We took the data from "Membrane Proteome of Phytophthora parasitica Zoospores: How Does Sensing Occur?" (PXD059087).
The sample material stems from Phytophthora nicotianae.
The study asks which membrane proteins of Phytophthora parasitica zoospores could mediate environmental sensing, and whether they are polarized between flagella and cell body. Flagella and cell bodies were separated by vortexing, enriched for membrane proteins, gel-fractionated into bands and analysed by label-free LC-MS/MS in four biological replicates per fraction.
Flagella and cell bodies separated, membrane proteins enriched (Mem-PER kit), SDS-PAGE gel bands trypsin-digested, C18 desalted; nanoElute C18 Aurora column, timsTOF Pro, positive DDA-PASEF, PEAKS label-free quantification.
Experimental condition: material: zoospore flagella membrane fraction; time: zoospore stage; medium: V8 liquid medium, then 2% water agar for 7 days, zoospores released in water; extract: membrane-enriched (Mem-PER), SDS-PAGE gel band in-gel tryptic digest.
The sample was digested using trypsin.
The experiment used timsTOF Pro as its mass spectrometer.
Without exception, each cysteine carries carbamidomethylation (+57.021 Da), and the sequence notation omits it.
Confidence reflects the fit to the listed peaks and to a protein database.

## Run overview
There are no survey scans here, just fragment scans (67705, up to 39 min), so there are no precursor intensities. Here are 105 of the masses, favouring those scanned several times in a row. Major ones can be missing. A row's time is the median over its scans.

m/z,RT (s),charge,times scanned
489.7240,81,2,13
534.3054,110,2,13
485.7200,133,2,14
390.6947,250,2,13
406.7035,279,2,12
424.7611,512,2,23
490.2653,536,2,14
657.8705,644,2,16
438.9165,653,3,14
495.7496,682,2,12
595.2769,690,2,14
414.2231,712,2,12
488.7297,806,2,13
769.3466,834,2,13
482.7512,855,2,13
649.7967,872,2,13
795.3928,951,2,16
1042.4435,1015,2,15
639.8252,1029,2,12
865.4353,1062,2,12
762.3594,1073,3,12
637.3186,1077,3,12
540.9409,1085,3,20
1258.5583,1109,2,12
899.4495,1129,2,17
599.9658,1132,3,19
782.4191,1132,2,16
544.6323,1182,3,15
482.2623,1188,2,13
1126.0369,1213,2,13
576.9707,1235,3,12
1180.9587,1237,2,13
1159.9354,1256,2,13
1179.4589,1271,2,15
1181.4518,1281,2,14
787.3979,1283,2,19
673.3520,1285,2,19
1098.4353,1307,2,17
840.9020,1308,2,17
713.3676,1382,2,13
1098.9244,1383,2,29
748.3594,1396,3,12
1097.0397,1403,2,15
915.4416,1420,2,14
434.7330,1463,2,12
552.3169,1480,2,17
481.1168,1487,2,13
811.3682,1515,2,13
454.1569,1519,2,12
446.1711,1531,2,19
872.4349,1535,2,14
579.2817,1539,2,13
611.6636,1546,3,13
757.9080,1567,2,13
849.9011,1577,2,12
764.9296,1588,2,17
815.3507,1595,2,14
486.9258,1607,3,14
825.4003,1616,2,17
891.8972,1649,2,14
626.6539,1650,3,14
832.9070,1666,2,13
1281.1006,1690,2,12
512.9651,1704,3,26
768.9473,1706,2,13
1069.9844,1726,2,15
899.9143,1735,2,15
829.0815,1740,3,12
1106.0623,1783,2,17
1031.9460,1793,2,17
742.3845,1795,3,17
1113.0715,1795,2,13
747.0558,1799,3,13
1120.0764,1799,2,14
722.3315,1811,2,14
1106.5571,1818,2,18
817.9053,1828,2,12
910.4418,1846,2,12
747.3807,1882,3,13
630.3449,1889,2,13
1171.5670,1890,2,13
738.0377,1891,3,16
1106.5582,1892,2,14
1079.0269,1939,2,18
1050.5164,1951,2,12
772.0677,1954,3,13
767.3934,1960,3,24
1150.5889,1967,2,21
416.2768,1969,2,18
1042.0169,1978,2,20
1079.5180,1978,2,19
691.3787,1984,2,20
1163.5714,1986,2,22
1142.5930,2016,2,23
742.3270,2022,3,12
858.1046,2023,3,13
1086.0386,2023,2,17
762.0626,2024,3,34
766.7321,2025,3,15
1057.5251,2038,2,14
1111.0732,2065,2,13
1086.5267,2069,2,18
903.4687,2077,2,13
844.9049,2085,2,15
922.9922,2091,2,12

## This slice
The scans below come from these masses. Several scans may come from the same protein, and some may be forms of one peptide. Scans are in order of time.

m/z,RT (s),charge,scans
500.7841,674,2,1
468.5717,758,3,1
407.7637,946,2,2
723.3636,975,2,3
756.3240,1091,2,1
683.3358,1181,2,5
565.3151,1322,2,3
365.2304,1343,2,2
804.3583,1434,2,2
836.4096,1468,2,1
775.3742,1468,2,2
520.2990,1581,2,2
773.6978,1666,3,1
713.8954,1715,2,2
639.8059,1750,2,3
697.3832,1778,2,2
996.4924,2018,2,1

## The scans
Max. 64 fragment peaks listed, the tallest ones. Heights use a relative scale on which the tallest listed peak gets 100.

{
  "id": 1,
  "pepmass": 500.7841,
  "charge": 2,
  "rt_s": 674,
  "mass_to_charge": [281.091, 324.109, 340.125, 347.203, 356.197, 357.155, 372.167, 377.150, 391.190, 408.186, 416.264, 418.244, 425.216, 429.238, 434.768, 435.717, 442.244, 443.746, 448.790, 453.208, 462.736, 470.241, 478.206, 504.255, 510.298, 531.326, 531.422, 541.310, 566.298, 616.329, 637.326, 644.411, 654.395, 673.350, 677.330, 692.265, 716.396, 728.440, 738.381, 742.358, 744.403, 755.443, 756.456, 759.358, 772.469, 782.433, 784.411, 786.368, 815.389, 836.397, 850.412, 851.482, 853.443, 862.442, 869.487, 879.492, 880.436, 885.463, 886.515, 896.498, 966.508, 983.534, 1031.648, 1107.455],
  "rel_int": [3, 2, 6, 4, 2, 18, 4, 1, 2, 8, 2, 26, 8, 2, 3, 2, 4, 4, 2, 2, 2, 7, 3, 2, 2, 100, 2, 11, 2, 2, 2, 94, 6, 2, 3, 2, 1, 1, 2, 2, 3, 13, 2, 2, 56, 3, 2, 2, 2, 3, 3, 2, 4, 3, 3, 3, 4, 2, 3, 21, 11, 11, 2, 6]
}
What each peak is:
  347.203 y3 +TAR
  418.244 y4 +A
  531.326 y5 +L
  644.411 y6 +I
  772.469 y7 +Q
  886.515 y8 +N
  357.155 b3 +NNQ
  470.241 b4 +I
  755.443 y7-NH3
  869.487 y8-NH3
  340.125 b3-NH3
  453.208 b4-NH3
  566.298 b5-NH3
  637.326 b6-NH3
  738.381 b7-NH3
  442.244 a4
  356.197 NQI internal
Best match: NNQILATAR, almost certain, 99%

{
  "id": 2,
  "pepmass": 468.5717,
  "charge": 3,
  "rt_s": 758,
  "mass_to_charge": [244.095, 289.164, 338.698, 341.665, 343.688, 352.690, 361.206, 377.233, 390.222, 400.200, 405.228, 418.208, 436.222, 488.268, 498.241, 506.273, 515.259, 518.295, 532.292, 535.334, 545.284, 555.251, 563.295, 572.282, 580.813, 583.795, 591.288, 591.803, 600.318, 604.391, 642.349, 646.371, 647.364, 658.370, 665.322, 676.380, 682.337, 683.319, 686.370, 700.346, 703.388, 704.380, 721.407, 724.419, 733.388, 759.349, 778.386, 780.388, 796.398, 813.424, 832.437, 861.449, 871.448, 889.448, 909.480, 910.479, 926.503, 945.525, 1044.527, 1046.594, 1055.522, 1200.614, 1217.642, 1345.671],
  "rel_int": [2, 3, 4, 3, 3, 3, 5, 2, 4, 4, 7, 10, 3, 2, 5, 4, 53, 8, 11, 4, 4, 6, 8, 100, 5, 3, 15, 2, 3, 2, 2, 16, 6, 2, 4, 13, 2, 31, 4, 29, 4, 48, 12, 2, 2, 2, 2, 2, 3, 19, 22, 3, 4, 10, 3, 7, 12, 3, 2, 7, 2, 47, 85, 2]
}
What each peak is:
  289.164 y2 +NR
  418.208 y3 +E
  515.259 y4 +P
  572.282 y5 +G
  700.346 y6 +Q
  813.424 y7 +L
  926.503 y8 +L
  532.292 y9^2+ +H
  580.813 y10^2+ +P
  1217.642 y11 +G
  244.095 b3 +GEG
  591.288 b6 +PHL
  704.380 b7 +L
  352.690 b7^2+
  832.437 b8 +Q
  889.448 b9 +G
  400.200 y3-H2O
  555.251 y5-NH3
  682.337 y6-H2O
  683.319 y6-NH3
  341.665 y6-H2O^2+
  796.398 y7-NH3
  909.480 y8-NH3
  1200.614 y11-NH3
  600.318 y11-H2O^2+
  665.322 y12-NH3^2+
  686.370 b7-H2O
  343.688 b7-H2O^2+
  871.448 b9-H2O
  436.222 b9-H2O^2+
  563.295 a6
  676.380 a7
  405.228 GPHL internal
  646.371 PHLLQG internal
Best match: GEGPHLLQGPENR, almost certain, 99%

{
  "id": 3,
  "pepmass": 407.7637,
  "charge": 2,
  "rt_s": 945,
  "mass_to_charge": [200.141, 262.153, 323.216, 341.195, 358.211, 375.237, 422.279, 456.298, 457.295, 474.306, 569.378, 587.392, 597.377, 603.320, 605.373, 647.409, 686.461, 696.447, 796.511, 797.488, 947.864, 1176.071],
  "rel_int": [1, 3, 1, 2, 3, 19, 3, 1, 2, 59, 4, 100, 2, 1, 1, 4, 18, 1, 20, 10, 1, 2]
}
What each peak is:
  262.153 y2 +SR
  375.237 y3 +L
  474.306 y4 +V
  587.392 y5 +I
  686.461 y6 +V
  358.211 y3-NH3
  456.298 y4-H2O
  569.378 y5-H2O
  422.279 b4-H2O
  200.141 a2
Best match: QVIVLSR, more likely than not, 70% / QVLVLSR, less likely, 30%

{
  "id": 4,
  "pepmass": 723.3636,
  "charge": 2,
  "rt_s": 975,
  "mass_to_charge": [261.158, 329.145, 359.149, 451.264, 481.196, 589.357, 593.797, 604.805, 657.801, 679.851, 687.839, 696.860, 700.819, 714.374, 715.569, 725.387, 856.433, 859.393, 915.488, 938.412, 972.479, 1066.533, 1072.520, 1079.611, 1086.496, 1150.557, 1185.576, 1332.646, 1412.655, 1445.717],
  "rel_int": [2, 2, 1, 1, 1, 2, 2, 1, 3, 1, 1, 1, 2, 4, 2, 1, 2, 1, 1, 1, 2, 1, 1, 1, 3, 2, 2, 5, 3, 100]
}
What each peak is:
  856.433 y7
  1086.496 y9 +DD
  1185.576 y10 +V
  1332.646 y11 +F
  261.158 b2 +LF
  1445.717 parent
Best match: LFVDDKTTYDTK, highly likely, 90%

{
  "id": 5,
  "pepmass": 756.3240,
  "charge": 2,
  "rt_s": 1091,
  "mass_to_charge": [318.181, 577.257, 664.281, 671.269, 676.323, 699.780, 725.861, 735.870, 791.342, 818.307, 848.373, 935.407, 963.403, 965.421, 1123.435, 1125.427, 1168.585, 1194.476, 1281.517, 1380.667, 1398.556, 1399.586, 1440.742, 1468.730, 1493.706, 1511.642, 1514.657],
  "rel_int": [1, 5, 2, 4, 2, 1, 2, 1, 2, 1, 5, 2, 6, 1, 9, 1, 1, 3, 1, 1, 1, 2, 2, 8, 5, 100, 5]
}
What each peak is:
  577.257 y5
  676.323 y6 +V
  791.342 y7 +D
  848.373 y8 +G
  963.403 y9 +D
  1123.435 y10 +C
  1194.476 y11 +A
  671.269 y12^2+ +F
  1398.556 y13 +G
  699.780 y13^2+
  318.181 b3 +IGF
  664.281 b6 +ACD
  935.407 b9 +GDV
  818.307 b8-H2O
  1511.642 parent
Best match: IGFACDGDVCQGGR, almost certain, 99%

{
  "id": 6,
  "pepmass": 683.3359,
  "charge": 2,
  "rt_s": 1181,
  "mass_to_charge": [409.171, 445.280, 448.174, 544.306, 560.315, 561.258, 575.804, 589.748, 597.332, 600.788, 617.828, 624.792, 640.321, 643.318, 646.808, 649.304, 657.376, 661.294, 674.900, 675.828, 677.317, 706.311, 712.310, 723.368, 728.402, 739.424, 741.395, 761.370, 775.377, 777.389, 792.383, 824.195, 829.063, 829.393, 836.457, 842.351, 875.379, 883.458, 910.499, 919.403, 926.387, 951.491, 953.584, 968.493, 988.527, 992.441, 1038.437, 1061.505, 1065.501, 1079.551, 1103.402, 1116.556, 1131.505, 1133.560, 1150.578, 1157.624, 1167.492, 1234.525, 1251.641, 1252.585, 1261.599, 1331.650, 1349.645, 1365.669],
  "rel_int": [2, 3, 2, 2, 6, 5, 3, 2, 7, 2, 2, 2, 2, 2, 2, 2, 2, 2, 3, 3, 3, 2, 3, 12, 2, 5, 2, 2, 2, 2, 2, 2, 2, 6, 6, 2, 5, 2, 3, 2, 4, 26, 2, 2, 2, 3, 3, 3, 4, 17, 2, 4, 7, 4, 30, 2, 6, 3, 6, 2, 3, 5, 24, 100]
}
What each peak is:
  445.280 y4
  560.315 y5 +D
  723.368 y6 +Y
  836.457 y7 +L
  951.491 y8 +D
  1079.551 y9 +Q
  1150.578 y10 +A
  575.804 y10^2+
  643.318 b6
  1061.505 y9-H2O
  1133.560 y10-NH3
  1261.599 y11-NH3
  1365.669 parent
Best match: SQAQDLYDGLQK, almost certain, 99%

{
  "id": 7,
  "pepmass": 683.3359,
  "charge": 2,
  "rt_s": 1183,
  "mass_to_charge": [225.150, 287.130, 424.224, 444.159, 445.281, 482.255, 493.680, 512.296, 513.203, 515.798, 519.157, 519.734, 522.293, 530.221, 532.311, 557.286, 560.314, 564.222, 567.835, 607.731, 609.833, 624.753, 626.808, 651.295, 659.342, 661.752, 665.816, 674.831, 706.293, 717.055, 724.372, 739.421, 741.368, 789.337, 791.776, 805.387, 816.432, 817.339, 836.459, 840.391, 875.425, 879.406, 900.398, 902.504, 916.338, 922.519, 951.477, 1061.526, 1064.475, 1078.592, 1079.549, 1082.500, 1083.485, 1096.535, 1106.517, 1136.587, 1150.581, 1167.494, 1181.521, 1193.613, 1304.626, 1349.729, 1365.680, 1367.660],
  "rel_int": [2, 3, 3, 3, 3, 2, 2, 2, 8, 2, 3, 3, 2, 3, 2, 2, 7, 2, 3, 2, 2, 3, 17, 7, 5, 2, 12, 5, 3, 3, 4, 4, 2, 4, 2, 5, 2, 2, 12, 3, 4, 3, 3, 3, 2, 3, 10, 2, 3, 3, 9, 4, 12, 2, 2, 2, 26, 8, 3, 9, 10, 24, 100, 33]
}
The same precursor as scan 6 and at about the same time. The peaks in common include that scan's y4, y5, y7, y8, y9 and y10.
What each peak is:
  445.281 y4
  560.314 y5 +D
  836.459 y7 +LY
  951.477 y8 +D
  1079.549 y9 +Q
  1150.581 y10 +A
  287.130 b3 +SQA
  530.221 b5 +QD
  1061.526 y9-H2O
  513.203 b5-NH3
  789.337 b7-NH3
  674.831 parent-NH3^2+
  1365.680 parent
Best match: SQAQDLYDGLQK, almost certain, 99%

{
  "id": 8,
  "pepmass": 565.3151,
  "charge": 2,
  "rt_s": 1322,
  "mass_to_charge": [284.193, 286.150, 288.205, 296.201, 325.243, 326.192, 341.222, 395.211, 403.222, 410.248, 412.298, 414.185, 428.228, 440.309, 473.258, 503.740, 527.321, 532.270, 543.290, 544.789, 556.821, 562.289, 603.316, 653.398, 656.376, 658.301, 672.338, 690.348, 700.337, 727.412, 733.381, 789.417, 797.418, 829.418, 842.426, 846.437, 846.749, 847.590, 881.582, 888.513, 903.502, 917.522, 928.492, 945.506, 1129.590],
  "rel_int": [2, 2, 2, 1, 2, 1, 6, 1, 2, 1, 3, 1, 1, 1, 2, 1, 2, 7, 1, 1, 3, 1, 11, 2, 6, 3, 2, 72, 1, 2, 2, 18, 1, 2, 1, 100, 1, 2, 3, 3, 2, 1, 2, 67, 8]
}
What each peak is:
  288.205 y2 +IR
  532.270 y4 +ED
  603.316 y5 +A
  690.348 y6 +S
  789.417 y7 +V
  395.211 y7^2+
  846.437 y8 +G
  945.506 y9 +V
  473.258 y9^2+
  284.193 b3 +AIV
  341.222 b4 +G
  527.321 b6 +VS
  727.412 b8 +AE
  842.426 b9 +D
  672.338 y6-H2O
  829.418 y8-NH3
  928.492 y9-NH3
Best match: AIVGVSAEDIR, almost certain, 99%

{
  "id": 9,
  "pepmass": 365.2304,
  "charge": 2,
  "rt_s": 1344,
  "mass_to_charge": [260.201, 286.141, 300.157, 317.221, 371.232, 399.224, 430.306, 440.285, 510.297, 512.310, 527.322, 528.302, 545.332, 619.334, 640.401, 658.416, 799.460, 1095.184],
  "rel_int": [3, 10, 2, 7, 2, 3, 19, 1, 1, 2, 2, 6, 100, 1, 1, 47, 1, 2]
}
What each peak is:
  260.201 y2 +LK
  317.221 y3 +G
  430.306 y4 +L
  545.332 y5 +D
  658.416 y6 +L
  300.157 b3 +ALD
  527.322 y5-H2O
  528.302 y5-NH3
  640.401 y6-H2O
  286.141 DLG internal
  399.224 LDLG internal
Best match: ALDLGLK, highly likely, 90%

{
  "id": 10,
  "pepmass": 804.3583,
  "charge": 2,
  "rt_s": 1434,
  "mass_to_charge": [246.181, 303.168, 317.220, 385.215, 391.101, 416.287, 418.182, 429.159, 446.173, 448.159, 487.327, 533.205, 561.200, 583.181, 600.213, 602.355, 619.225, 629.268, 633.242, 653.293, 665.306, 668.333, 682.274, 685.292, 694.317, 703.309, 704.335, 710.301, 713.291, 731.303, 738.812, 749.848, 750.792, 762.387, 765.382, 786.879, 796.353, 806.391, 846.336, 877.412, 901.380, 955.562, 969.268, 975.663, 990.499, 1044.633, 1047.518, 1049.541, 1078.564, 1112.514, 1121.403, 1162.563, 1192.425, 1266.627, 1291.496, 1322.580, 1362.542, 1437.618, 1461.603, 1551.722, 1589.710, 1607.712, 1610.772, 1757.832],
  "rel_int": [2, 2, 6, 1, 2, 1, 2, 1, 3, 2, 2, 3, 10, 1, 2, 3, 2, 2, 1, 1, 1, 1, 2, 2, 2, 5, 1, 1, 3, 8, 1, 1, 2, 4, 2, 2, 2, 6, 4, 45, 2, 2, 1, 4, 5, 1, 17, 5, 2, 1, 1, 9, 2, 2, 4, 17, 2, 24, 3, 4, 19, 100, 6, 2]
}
What each peak is:
  246.181 y2 +VK
  317.220 y3 +A
  416.287 y4 +V
  487.327 y5 +A
  602.355 y6 +D
  762.387 y7 +C
  877.412 y8 +D
  990.499 y9 +I
  1047.518 y10 +G
  1162.563 y11 +D
  1322.580 y12 +C
  1437.618 y13 +D
  446.173 b4
  561.200 b5 +D
  731.303 b7 +GI
  846.336 b8 +D
  1121.403 b10 +CD
  1192.425 b11 +A
  1291.496 b12 +V
  1362.542 b13 +A
  1461.603 b14 +V
  710.301 y13-H2O^2+
  600.213 b6-H2O
  713.291 b7-H2O
  533.205 a5
  703.309 a7
  1607.712 parent
Best match: GLDCDGIDCDAVAVK, almost certain, 99%

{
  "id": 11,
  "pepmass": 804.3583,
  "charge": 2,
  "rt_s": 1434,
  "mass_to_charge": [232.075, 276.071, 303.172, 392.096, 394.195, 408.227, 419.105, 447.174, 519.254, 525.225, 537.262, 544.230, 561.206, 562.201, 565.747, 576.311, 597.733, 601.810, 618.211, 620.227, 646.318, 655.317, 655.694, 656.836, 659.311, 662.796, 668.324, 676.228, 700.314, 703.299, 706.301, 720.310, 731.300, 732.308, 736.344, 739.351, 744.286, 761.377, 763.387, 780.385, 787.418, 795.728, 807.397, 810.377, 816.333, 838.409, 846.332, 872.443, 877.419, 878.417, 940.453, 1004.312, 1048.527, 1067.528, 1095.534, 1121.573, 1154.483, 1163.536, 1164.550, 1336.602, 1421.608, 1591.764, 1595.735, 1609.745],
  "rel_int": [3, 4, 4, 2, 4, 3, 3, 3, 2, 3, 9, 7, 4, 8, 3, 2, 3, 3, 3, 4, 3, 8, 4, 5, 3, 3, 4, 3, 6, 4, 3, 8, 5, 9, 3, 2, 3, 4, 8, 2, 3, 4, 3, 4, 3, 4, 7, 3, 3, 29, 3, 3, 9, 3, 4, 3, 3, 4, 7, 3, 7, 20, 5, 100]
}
The same precursor as scan 10 and at about the same time. The peaks in common include scan 10's b5, b7, b8 and y8.
What each peak is:
  877.419 y8
  561.206 b5
  618.211 b6 +G
  731.300 b7 +I
  846.332 b8 +D
Best match: GLDCDGIDCDAVAVK, highly likely, 90%

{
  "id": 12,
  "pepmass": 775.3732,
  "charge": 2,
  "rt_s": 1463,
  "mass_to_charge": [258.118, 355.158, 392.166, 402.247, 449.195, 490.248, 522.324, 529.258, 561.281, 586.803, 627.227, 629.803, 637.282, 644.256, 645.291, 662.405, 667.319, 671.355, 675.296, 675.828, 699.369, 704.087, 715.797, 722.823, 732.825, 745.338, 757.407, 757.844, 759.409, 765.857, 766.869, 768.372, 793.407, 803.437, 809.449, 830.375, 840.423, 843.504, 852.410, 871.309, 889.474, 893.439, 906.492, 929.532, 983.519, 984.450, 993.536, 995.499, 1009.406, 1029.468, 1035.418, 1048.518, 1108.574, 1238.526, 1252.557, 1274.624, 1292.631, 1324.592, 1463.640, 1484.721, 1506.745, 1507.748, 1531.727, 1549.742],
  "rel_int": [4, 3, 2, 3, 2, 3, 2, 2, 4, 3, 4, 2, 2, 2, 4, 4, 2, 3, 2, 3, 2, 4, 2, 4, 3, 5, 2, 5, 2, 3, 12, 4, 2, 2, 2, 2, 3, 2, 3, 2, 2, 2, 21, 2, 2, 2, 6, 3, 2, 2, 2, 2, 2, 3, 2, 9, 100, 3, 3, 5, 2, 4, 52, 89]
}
What each peak is:
  402.247 y3 +INR
  662.405 y5 +FI
  809.449 y6 +M[+15.9949]
  906.492 y7 +P
  993.536 y8 +S
  1108.574 y9 +D
  1292.631 y11 +PS
  355.158 b3 +QEP
  644.256 b6 +SDS
  1035.418 b9 +PM[+15.9949]F
  889.474 y7-NH3
  929.532 y8-CH4SO
  1274.624 y11-H2O
  627.227 b6-NH3
  871.309 b8-NH3
  766.869 parent-NH3^2+
  1549.742 parent
  392.166 PM[+15.9949]F internal
Best match: QEPSDSPM[+15.9949]FIINR, almost certain, 99%

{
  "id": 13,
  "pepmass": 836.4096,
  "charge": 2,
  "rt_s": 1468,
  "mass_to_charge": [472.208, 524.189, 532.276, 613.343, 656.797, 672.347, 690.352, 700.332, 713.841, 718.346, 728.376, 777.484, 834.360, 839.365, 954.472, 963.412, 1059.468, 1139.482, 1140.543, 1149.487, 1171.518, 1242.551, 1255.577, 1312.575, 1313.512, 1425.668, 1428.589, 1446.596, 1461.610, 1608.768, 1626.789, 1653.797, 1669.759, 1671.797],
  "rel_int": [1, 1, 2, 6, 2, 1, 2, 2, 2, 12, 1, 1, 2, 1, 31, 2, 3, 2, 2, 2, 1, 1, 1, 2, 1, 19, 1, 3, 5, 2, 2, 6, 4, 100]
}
What each peak is:
  613.343 y6
  728.376 y7 +D
  954.472 y9 +PE
  1140.543 y11 +GE
  1255.577 y12 +D
  1312.575 y13 +G
  656.797 y13^2+
  1425.668 y14 +L
  532.276 b5
  718.346 b7 +GE
  1059.468 b10 +PED
  700.332 b7-H2O
  690.352 a7
Best match: FVLGDGEPEDPQAAAR, highly likely, 90%

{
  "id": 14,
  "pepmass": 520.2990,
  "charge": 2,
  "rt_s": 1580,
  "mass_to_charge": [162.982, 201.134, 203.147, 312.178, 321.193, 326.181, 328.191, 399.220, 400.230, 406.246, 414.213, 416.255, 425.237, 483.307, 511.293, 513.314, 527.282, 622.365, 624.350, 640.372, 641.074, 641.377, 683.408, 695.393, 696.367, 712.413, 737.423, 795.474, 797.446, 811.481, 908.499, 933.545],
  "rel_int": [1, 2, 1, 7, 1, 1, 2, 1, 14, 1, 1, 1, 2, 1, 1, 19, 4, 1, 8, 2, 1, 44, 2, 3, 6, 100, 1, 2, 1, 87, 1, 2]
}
What each peak is:
  400.230 y4
  513.314 y5 +L
  641.377 y6 +Q
  321.193 y6^2+
  712.413 y7 +A
  811.481 y8 +V
  406.246 y8^2+
  328.191 b3 +DIV
  399.220 b4 +A
  527.282 b5 +Q
  640.372 b6 +L
  624.350 y6-NH3
  695.393 y7-NH3
  622.365 b6-H2O
  511.293 parent-H2O^2+
Best match: DIVAQLAGPR, almost certain, 99%

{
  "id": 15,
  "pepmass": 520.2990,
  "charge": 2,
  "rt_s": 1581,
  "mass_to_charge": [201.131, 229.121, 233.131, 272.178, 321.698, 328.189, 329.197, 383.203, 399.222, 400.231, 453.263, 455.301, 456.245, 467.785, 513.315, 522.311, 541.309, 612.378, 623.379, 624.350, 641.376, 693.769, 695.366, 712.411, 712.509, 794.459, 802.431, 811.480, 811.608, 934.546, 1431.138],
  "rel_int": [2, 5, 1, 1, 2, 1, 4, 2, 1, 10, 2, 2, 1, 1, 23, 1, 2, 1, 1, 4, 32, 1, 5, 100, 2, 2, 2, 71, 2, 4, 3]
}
The same precursor as scan 14 and at about the same time. The peaks in common include scan 14's b3, b4, y4, y5, y6, y7 and y8.
What each peak is:
  329.197 y3 +GPR
  400.231 y4 +A
  513.315 y5 +L
  641.376 y6 +Q
  712.411 y7 +A
  811.480 y8 +V
  229.121 b2 +DI
  328.189 b3 +V
  399.222 b4 +A
  383.203 y4-NH3
  624.350 y6-NH3
  794.459 y8-NH3
Best match: DIVAQLAGPR, almost certain, 99%

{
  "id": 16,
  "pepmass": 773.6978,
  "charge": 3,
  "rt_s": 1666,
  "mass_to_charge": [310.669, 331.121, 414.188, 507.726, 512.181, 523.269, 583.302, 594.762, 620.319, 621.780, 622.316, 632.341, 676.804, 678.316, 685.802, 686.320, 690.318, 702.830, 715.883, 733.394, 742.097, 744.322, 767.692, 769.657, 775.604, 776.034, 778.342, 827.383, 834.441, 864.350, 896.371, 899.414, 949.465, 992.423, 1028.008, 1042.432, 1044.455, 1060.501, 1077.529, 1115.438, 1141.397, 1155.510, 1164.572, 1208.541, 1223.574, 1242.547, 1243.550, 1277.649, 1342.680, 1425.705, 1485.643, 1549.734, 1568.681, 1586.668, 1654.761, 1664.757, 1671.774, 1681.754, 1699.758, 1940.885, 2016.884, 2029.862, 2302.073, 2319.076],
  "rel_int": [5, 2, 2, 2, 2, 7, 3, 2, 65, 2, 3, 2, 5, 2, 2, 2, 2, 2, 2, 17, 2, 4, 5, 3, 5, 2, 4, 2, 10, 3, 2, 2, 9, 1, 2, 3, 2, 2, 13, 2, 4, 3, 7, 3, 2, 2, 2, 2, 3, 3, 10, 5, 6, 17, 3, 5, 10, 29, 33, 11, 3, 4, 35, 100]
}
What each peak is:
  523.269 y4
  620.319 y5 +P
  733.394 y6 +L
  834.441 y7 +T
  949.465 y8 +D
  1077.529 y9 +Q
  1164.572 y10 +S
  1277.649 y11 +L
  1940.885 y17
  1042.432 b9
  1155.510 b10 +L
  1242.547 b11 +S
  621.780 b11^2+
  685.802 b12^2+ +Q
  1485.643 b13 +D
  1586.668 b14 +T
  1699.758 b15 +L
  1060.501 y9-NH3
  676.804 b12-H2O^2+
  1568.681 b14-H2O
  1681.754 b15-H2O
  1671.774 a15
  767.692 parent-H2O^3+
  2319.076 parent
  1243.550 b11 M+1
Best match: SYKPGSCDFLSQDTLPAYNR, highly likely, 90%

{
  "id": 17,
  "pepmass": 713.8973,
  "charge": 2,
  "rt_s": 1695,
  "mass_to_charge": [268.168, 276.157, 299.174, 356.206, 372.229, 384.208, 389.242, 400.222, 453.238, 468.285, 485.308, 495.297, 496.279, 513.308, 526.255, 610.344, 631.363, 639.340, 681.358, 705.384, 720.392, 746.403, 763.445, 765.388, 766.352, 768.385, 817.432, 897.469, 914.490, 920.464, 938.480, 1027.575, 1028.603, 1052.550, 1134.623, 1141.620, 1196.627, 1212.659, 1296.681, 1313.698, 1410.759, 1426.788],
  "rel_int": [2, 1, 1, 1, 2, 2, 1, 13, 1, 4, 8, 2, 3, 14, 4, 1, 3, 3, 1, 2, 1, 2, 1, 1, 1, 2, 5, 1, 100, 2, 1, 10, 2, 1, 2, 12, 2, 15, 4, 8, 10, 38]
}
What each peak is:
  276.157 y2 +EK
  389.242 y3 +I
  631.363 y5 +EI
  746.403 y6 +D
  817.432 y7 +A
  914.490 y8 +P
  1027.575 y9 +L
  1141.620 y10 +N
  1212.659 y11 +A
  1313.698 y12 +T
  400.222 b4
  513.308 b5 +L
  485.308 y4-NH3
  897.469 y8-NH3
  1296.681 y12-NH3
  268.168 b3-H2O
  495.297 b5-H2O
  496.279 b5-NH3
  1134.623 b11-NH3
  372.229 a4
  705.384 parent-NH3^2+
  1426.788 parent
  299.174 ANL internal
  526.255 PADEI internal
  639.340 PADEII internal
Best match: ITANLPADEIIEK, almost certain, 99%

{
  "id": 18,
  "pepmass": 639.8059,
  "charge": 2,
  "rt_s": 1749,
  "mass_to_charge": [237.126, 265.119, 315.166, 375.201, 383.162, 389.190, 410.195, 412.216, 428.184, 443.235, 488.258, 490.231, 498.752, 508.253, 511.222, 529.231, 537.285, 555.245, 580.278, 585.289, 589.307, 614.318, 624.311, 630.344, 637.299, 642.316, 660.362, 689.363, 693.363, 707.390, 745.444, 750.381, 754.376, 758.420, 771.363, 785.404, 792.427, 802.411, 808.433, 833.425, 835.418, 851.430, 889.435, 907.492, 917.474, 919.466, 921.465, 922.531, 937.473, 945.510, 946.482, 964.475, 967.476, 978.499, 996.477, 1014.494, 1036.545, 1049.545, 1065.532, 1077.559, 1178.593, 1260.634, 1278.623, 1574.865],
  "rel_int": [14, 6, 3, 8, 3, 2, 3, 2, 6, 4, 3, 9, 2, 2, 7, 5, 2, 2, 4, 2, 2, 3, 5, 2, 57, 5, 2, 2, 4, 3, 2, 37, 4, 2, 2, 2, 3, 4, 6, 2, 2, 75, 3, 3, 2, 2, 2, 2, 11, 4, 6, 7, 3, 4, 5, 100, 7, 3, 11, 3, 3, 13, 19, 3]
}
What each peak is:
  375.201 y3 +AER
  490.231 y4 +D
  637.299 y5 +F
  750.381 y6 +L
  851.430 y7 +T
  1014.494 y8 +Y
  265.119 b2 +TY
  428.184 b3 +Y
  529.231 b4 +T
  642.316 b5 +L
  833.425 y7-H2O
  996.477 y8-H2O
  580.278 y9-H2O^2+
  511.222 b4-H2O
  624.311 b5-H2O
  237.126 a2
  614.318 a5
Best match: TYYTLFDAER, almost certain, 99%

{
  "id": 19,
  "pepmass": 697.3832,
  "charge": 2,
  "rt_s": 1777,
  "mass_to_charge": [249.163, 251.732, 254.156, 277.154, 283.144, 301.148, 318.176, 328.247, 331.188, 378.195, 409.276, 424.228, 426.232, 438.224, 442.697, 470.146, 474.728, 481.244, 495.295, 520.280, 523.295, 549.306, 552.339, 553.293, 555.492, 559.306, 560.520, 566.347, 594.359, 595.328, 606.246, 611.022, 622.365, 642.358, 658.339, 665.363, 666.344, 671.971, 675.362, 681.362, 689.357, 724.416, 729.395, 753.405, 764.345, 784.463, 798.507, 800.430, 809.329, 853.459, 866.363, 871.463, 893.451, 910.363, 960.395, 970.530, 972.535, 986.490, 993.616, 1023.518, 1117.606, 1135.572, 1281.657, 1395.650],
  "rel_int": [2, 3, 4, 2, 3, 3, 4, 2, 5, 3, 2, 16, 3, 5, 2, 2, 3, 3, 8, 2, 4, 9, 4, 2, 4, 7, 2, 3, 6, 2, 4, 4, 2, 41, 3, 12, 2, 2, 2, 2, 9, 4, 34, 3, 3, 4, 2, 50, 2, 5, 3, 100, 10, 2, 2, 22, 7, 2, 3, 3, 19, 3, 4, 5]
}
What each peak is:
  642.358 y5
  729.395 y6 +S
  800.430 y7 +A
  871.463 y8 +A
  970.530 y9 +V
  1117.606 y10 +F
  559.306 y10^2+
  277.154 b2 +LY
  424.228 b3 +F
  523.295 b4 +V
  665.363 b6 +AA
  853.459 y8-H2O
  249.163 a2
  495.295 a4
  481.244 YFVA internal
Best match: LYFVAASPEQIR, almost certain, 99%

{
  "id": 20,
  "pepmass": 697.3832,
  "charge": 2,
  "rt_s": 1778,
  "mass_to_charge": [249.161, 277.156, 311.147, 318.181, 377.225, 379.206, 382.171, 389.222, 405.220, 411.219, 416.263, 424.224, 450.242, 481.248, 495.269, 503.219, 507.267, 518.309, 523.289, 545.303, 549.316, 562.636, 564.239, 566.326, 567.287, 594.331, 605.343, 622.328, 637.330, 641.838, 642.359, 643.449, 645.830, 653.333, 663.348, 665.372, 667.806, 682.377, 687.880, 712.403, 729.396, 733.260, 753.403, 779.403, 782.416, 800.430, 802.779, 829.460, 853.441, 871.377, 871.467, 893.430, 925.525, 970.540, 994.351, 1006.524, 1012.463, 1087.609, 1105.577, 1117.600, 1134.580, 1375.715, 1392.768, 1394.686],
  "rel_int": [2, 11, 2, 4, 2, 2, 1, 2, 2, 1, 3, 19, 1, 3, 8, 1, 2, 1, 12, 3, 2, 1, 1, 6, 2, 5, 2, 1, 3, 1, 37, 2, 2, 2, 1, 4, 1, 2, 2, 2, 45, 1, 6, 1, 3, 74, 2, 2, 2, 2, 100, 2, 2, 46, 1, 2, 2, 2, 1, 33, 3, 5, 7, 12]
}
The same precursor as scan 19 and at about the same time. The peaks in common include that scan's b4, b6, y5, y6, y7, y8, y9 and y10.
What each peak is:
  416.263 y3 +QIR
  545.303 y4 +E
  642.359 y5 +P
  729.396 y6 +S
  800.430 y7 +A
  871.467 y8 +A
  970.540 y9 +V
  1117.600 y10 +F
  277.156 b2 +LY
  424.224 b3 +F
  523.289 b4 +V
  594.331 b5 +A
  665.372 b6 +A
  782.416 y7-H2O
  249.161 a2
  318.181 FVA internal
  389.222 FVAA internal
  481.248 YFVA internal
Best match: LYFVAASPEQIR, almost certain, 99%

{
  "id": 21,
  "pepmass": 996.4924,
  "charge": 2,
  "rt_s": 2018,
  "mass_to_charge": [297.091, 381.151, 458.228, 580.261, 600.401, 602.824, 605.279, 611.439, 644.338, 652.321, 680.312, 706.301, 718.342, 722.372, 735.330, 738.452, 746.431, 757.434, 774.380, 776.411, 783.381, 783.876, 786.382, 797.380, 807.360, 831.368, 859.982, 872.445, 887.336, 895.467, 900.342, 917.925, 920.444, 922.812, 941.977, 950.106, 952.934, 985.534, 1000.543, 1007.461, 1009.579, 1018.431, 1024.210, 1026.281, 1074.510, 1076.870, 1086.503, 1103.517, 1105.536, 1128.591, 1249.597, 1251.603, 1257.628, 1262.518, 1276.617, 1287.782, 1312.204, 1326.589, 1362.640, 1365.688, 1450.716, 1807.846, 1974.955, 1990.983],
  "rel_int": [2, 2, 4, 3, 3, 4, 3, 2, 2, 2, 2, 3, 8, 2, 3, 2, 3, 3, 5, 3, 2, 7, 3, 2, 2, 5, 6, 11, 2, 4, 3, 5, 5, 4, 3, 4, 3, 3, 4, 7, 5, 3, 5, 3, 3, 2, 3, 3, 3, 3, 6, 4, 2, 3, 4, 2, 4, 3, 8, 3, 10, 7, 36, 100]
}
What each peak is:
  920.444 y9
  1007.461 y10 +S
  1249.597 y12 +EL
  458.228 b4
  872.445 b8
  985.534 b9 +L
  1257.628 b12 +SGQ
  718.342 y7-NH3
  1103.517 y11-NH3
Best match: DLTQTALELSGQASEEATK, highly likely, 90%

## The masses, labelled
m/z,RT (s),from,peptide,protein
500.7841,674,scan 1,NNQILATAR,FAS-associated factor 2-B (W2JMC9)
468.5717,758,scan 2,GEGPHLLQGPENR,Uncharacterized protein (A0A0W8C8N7)
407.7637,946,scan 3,QVIVLSR (I or L uncertain),Uncharacterized protein (A0A0W8C8N7)
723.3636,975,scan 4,LFVDDKTTYDTK,Potassium channel GORK (A0A0W8B0R2)
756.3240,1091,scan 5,IGFACDGDVCQGGR,Peptidase A1 domain-containing protein (W2KDV9)
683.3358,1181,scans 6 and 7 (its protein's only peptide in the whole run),SQAQDLYDGLQK,Carboxypeptidase (W2KRQ8) (rests on one peptide)
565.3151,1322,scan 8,AIVGVSAEDIR,60S ribosomal protein L24 (W2L3Z9)
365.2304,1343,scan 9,ALDLGLK,-
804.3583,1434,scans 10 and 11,GLDCDGIDCDAVAVK,Peptidase A1 domain-containing protein (W2KDV9)
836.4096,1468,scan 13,FVLGDGEPEDPQAAAR,FAS-associated factor 2-B (W2JMC9)
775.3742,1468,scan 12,QEPSDSPM[+15.9949]FIINR,-
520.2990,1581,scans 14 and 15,DIVAQLAGPR,Potassium channel GORK (A0A0W8B0R2)
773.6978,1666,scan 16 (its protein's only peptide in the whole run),SYKPGSCDFLSQDTLPAYNR,PLAC8 family protein (W2HDP1) (rests on one peptide)
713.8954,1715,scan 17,ITANLPADEIIEK,FAS-associated factor 2-B (W2JMC9)
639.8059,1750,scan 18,TYYTLFDAER,Peptidase A1 domain-containing protein (W2KDV9)
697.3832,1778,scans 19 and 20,LYFVAASPEQIR,Uncharacterized protein (A0A0W8C8N7)
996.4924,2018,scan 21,DLTQTALELSGQASEEATK,Potassium channel GORK (A0A0W8B0R2)

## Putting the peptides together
- Scans 1, 13 and 17: 3 peptides of FAS-associated factor 2-B (AM587_10005028, W2JMC9). These scans cover residues 52-67, 182-194 and 202-210 of its 393 residues.
- Scans 2, 3, 19 and 20: 3 peptides of Uncharacterized protein (AM587_10017511, A0A0W8C8N7). These scans cover residues 31-37, 329-341 and 430-441 of its 590 residues.
- Scans 4, 14, 15 and 21: 3 peptides of Potassium channel GORK (AM587_10009173, A0A0W8B0R2). These scans cover residues 129-140, 159-168 and 199-217 of its 222 residues.
- Scans 5, 10, 11 and 18: 3 peptides of Peptidase A1 domain-containing protein (L917_16610, W2KDV9). These scans cover residues 340-354, 406-415 and 418-431 of its 560 residues.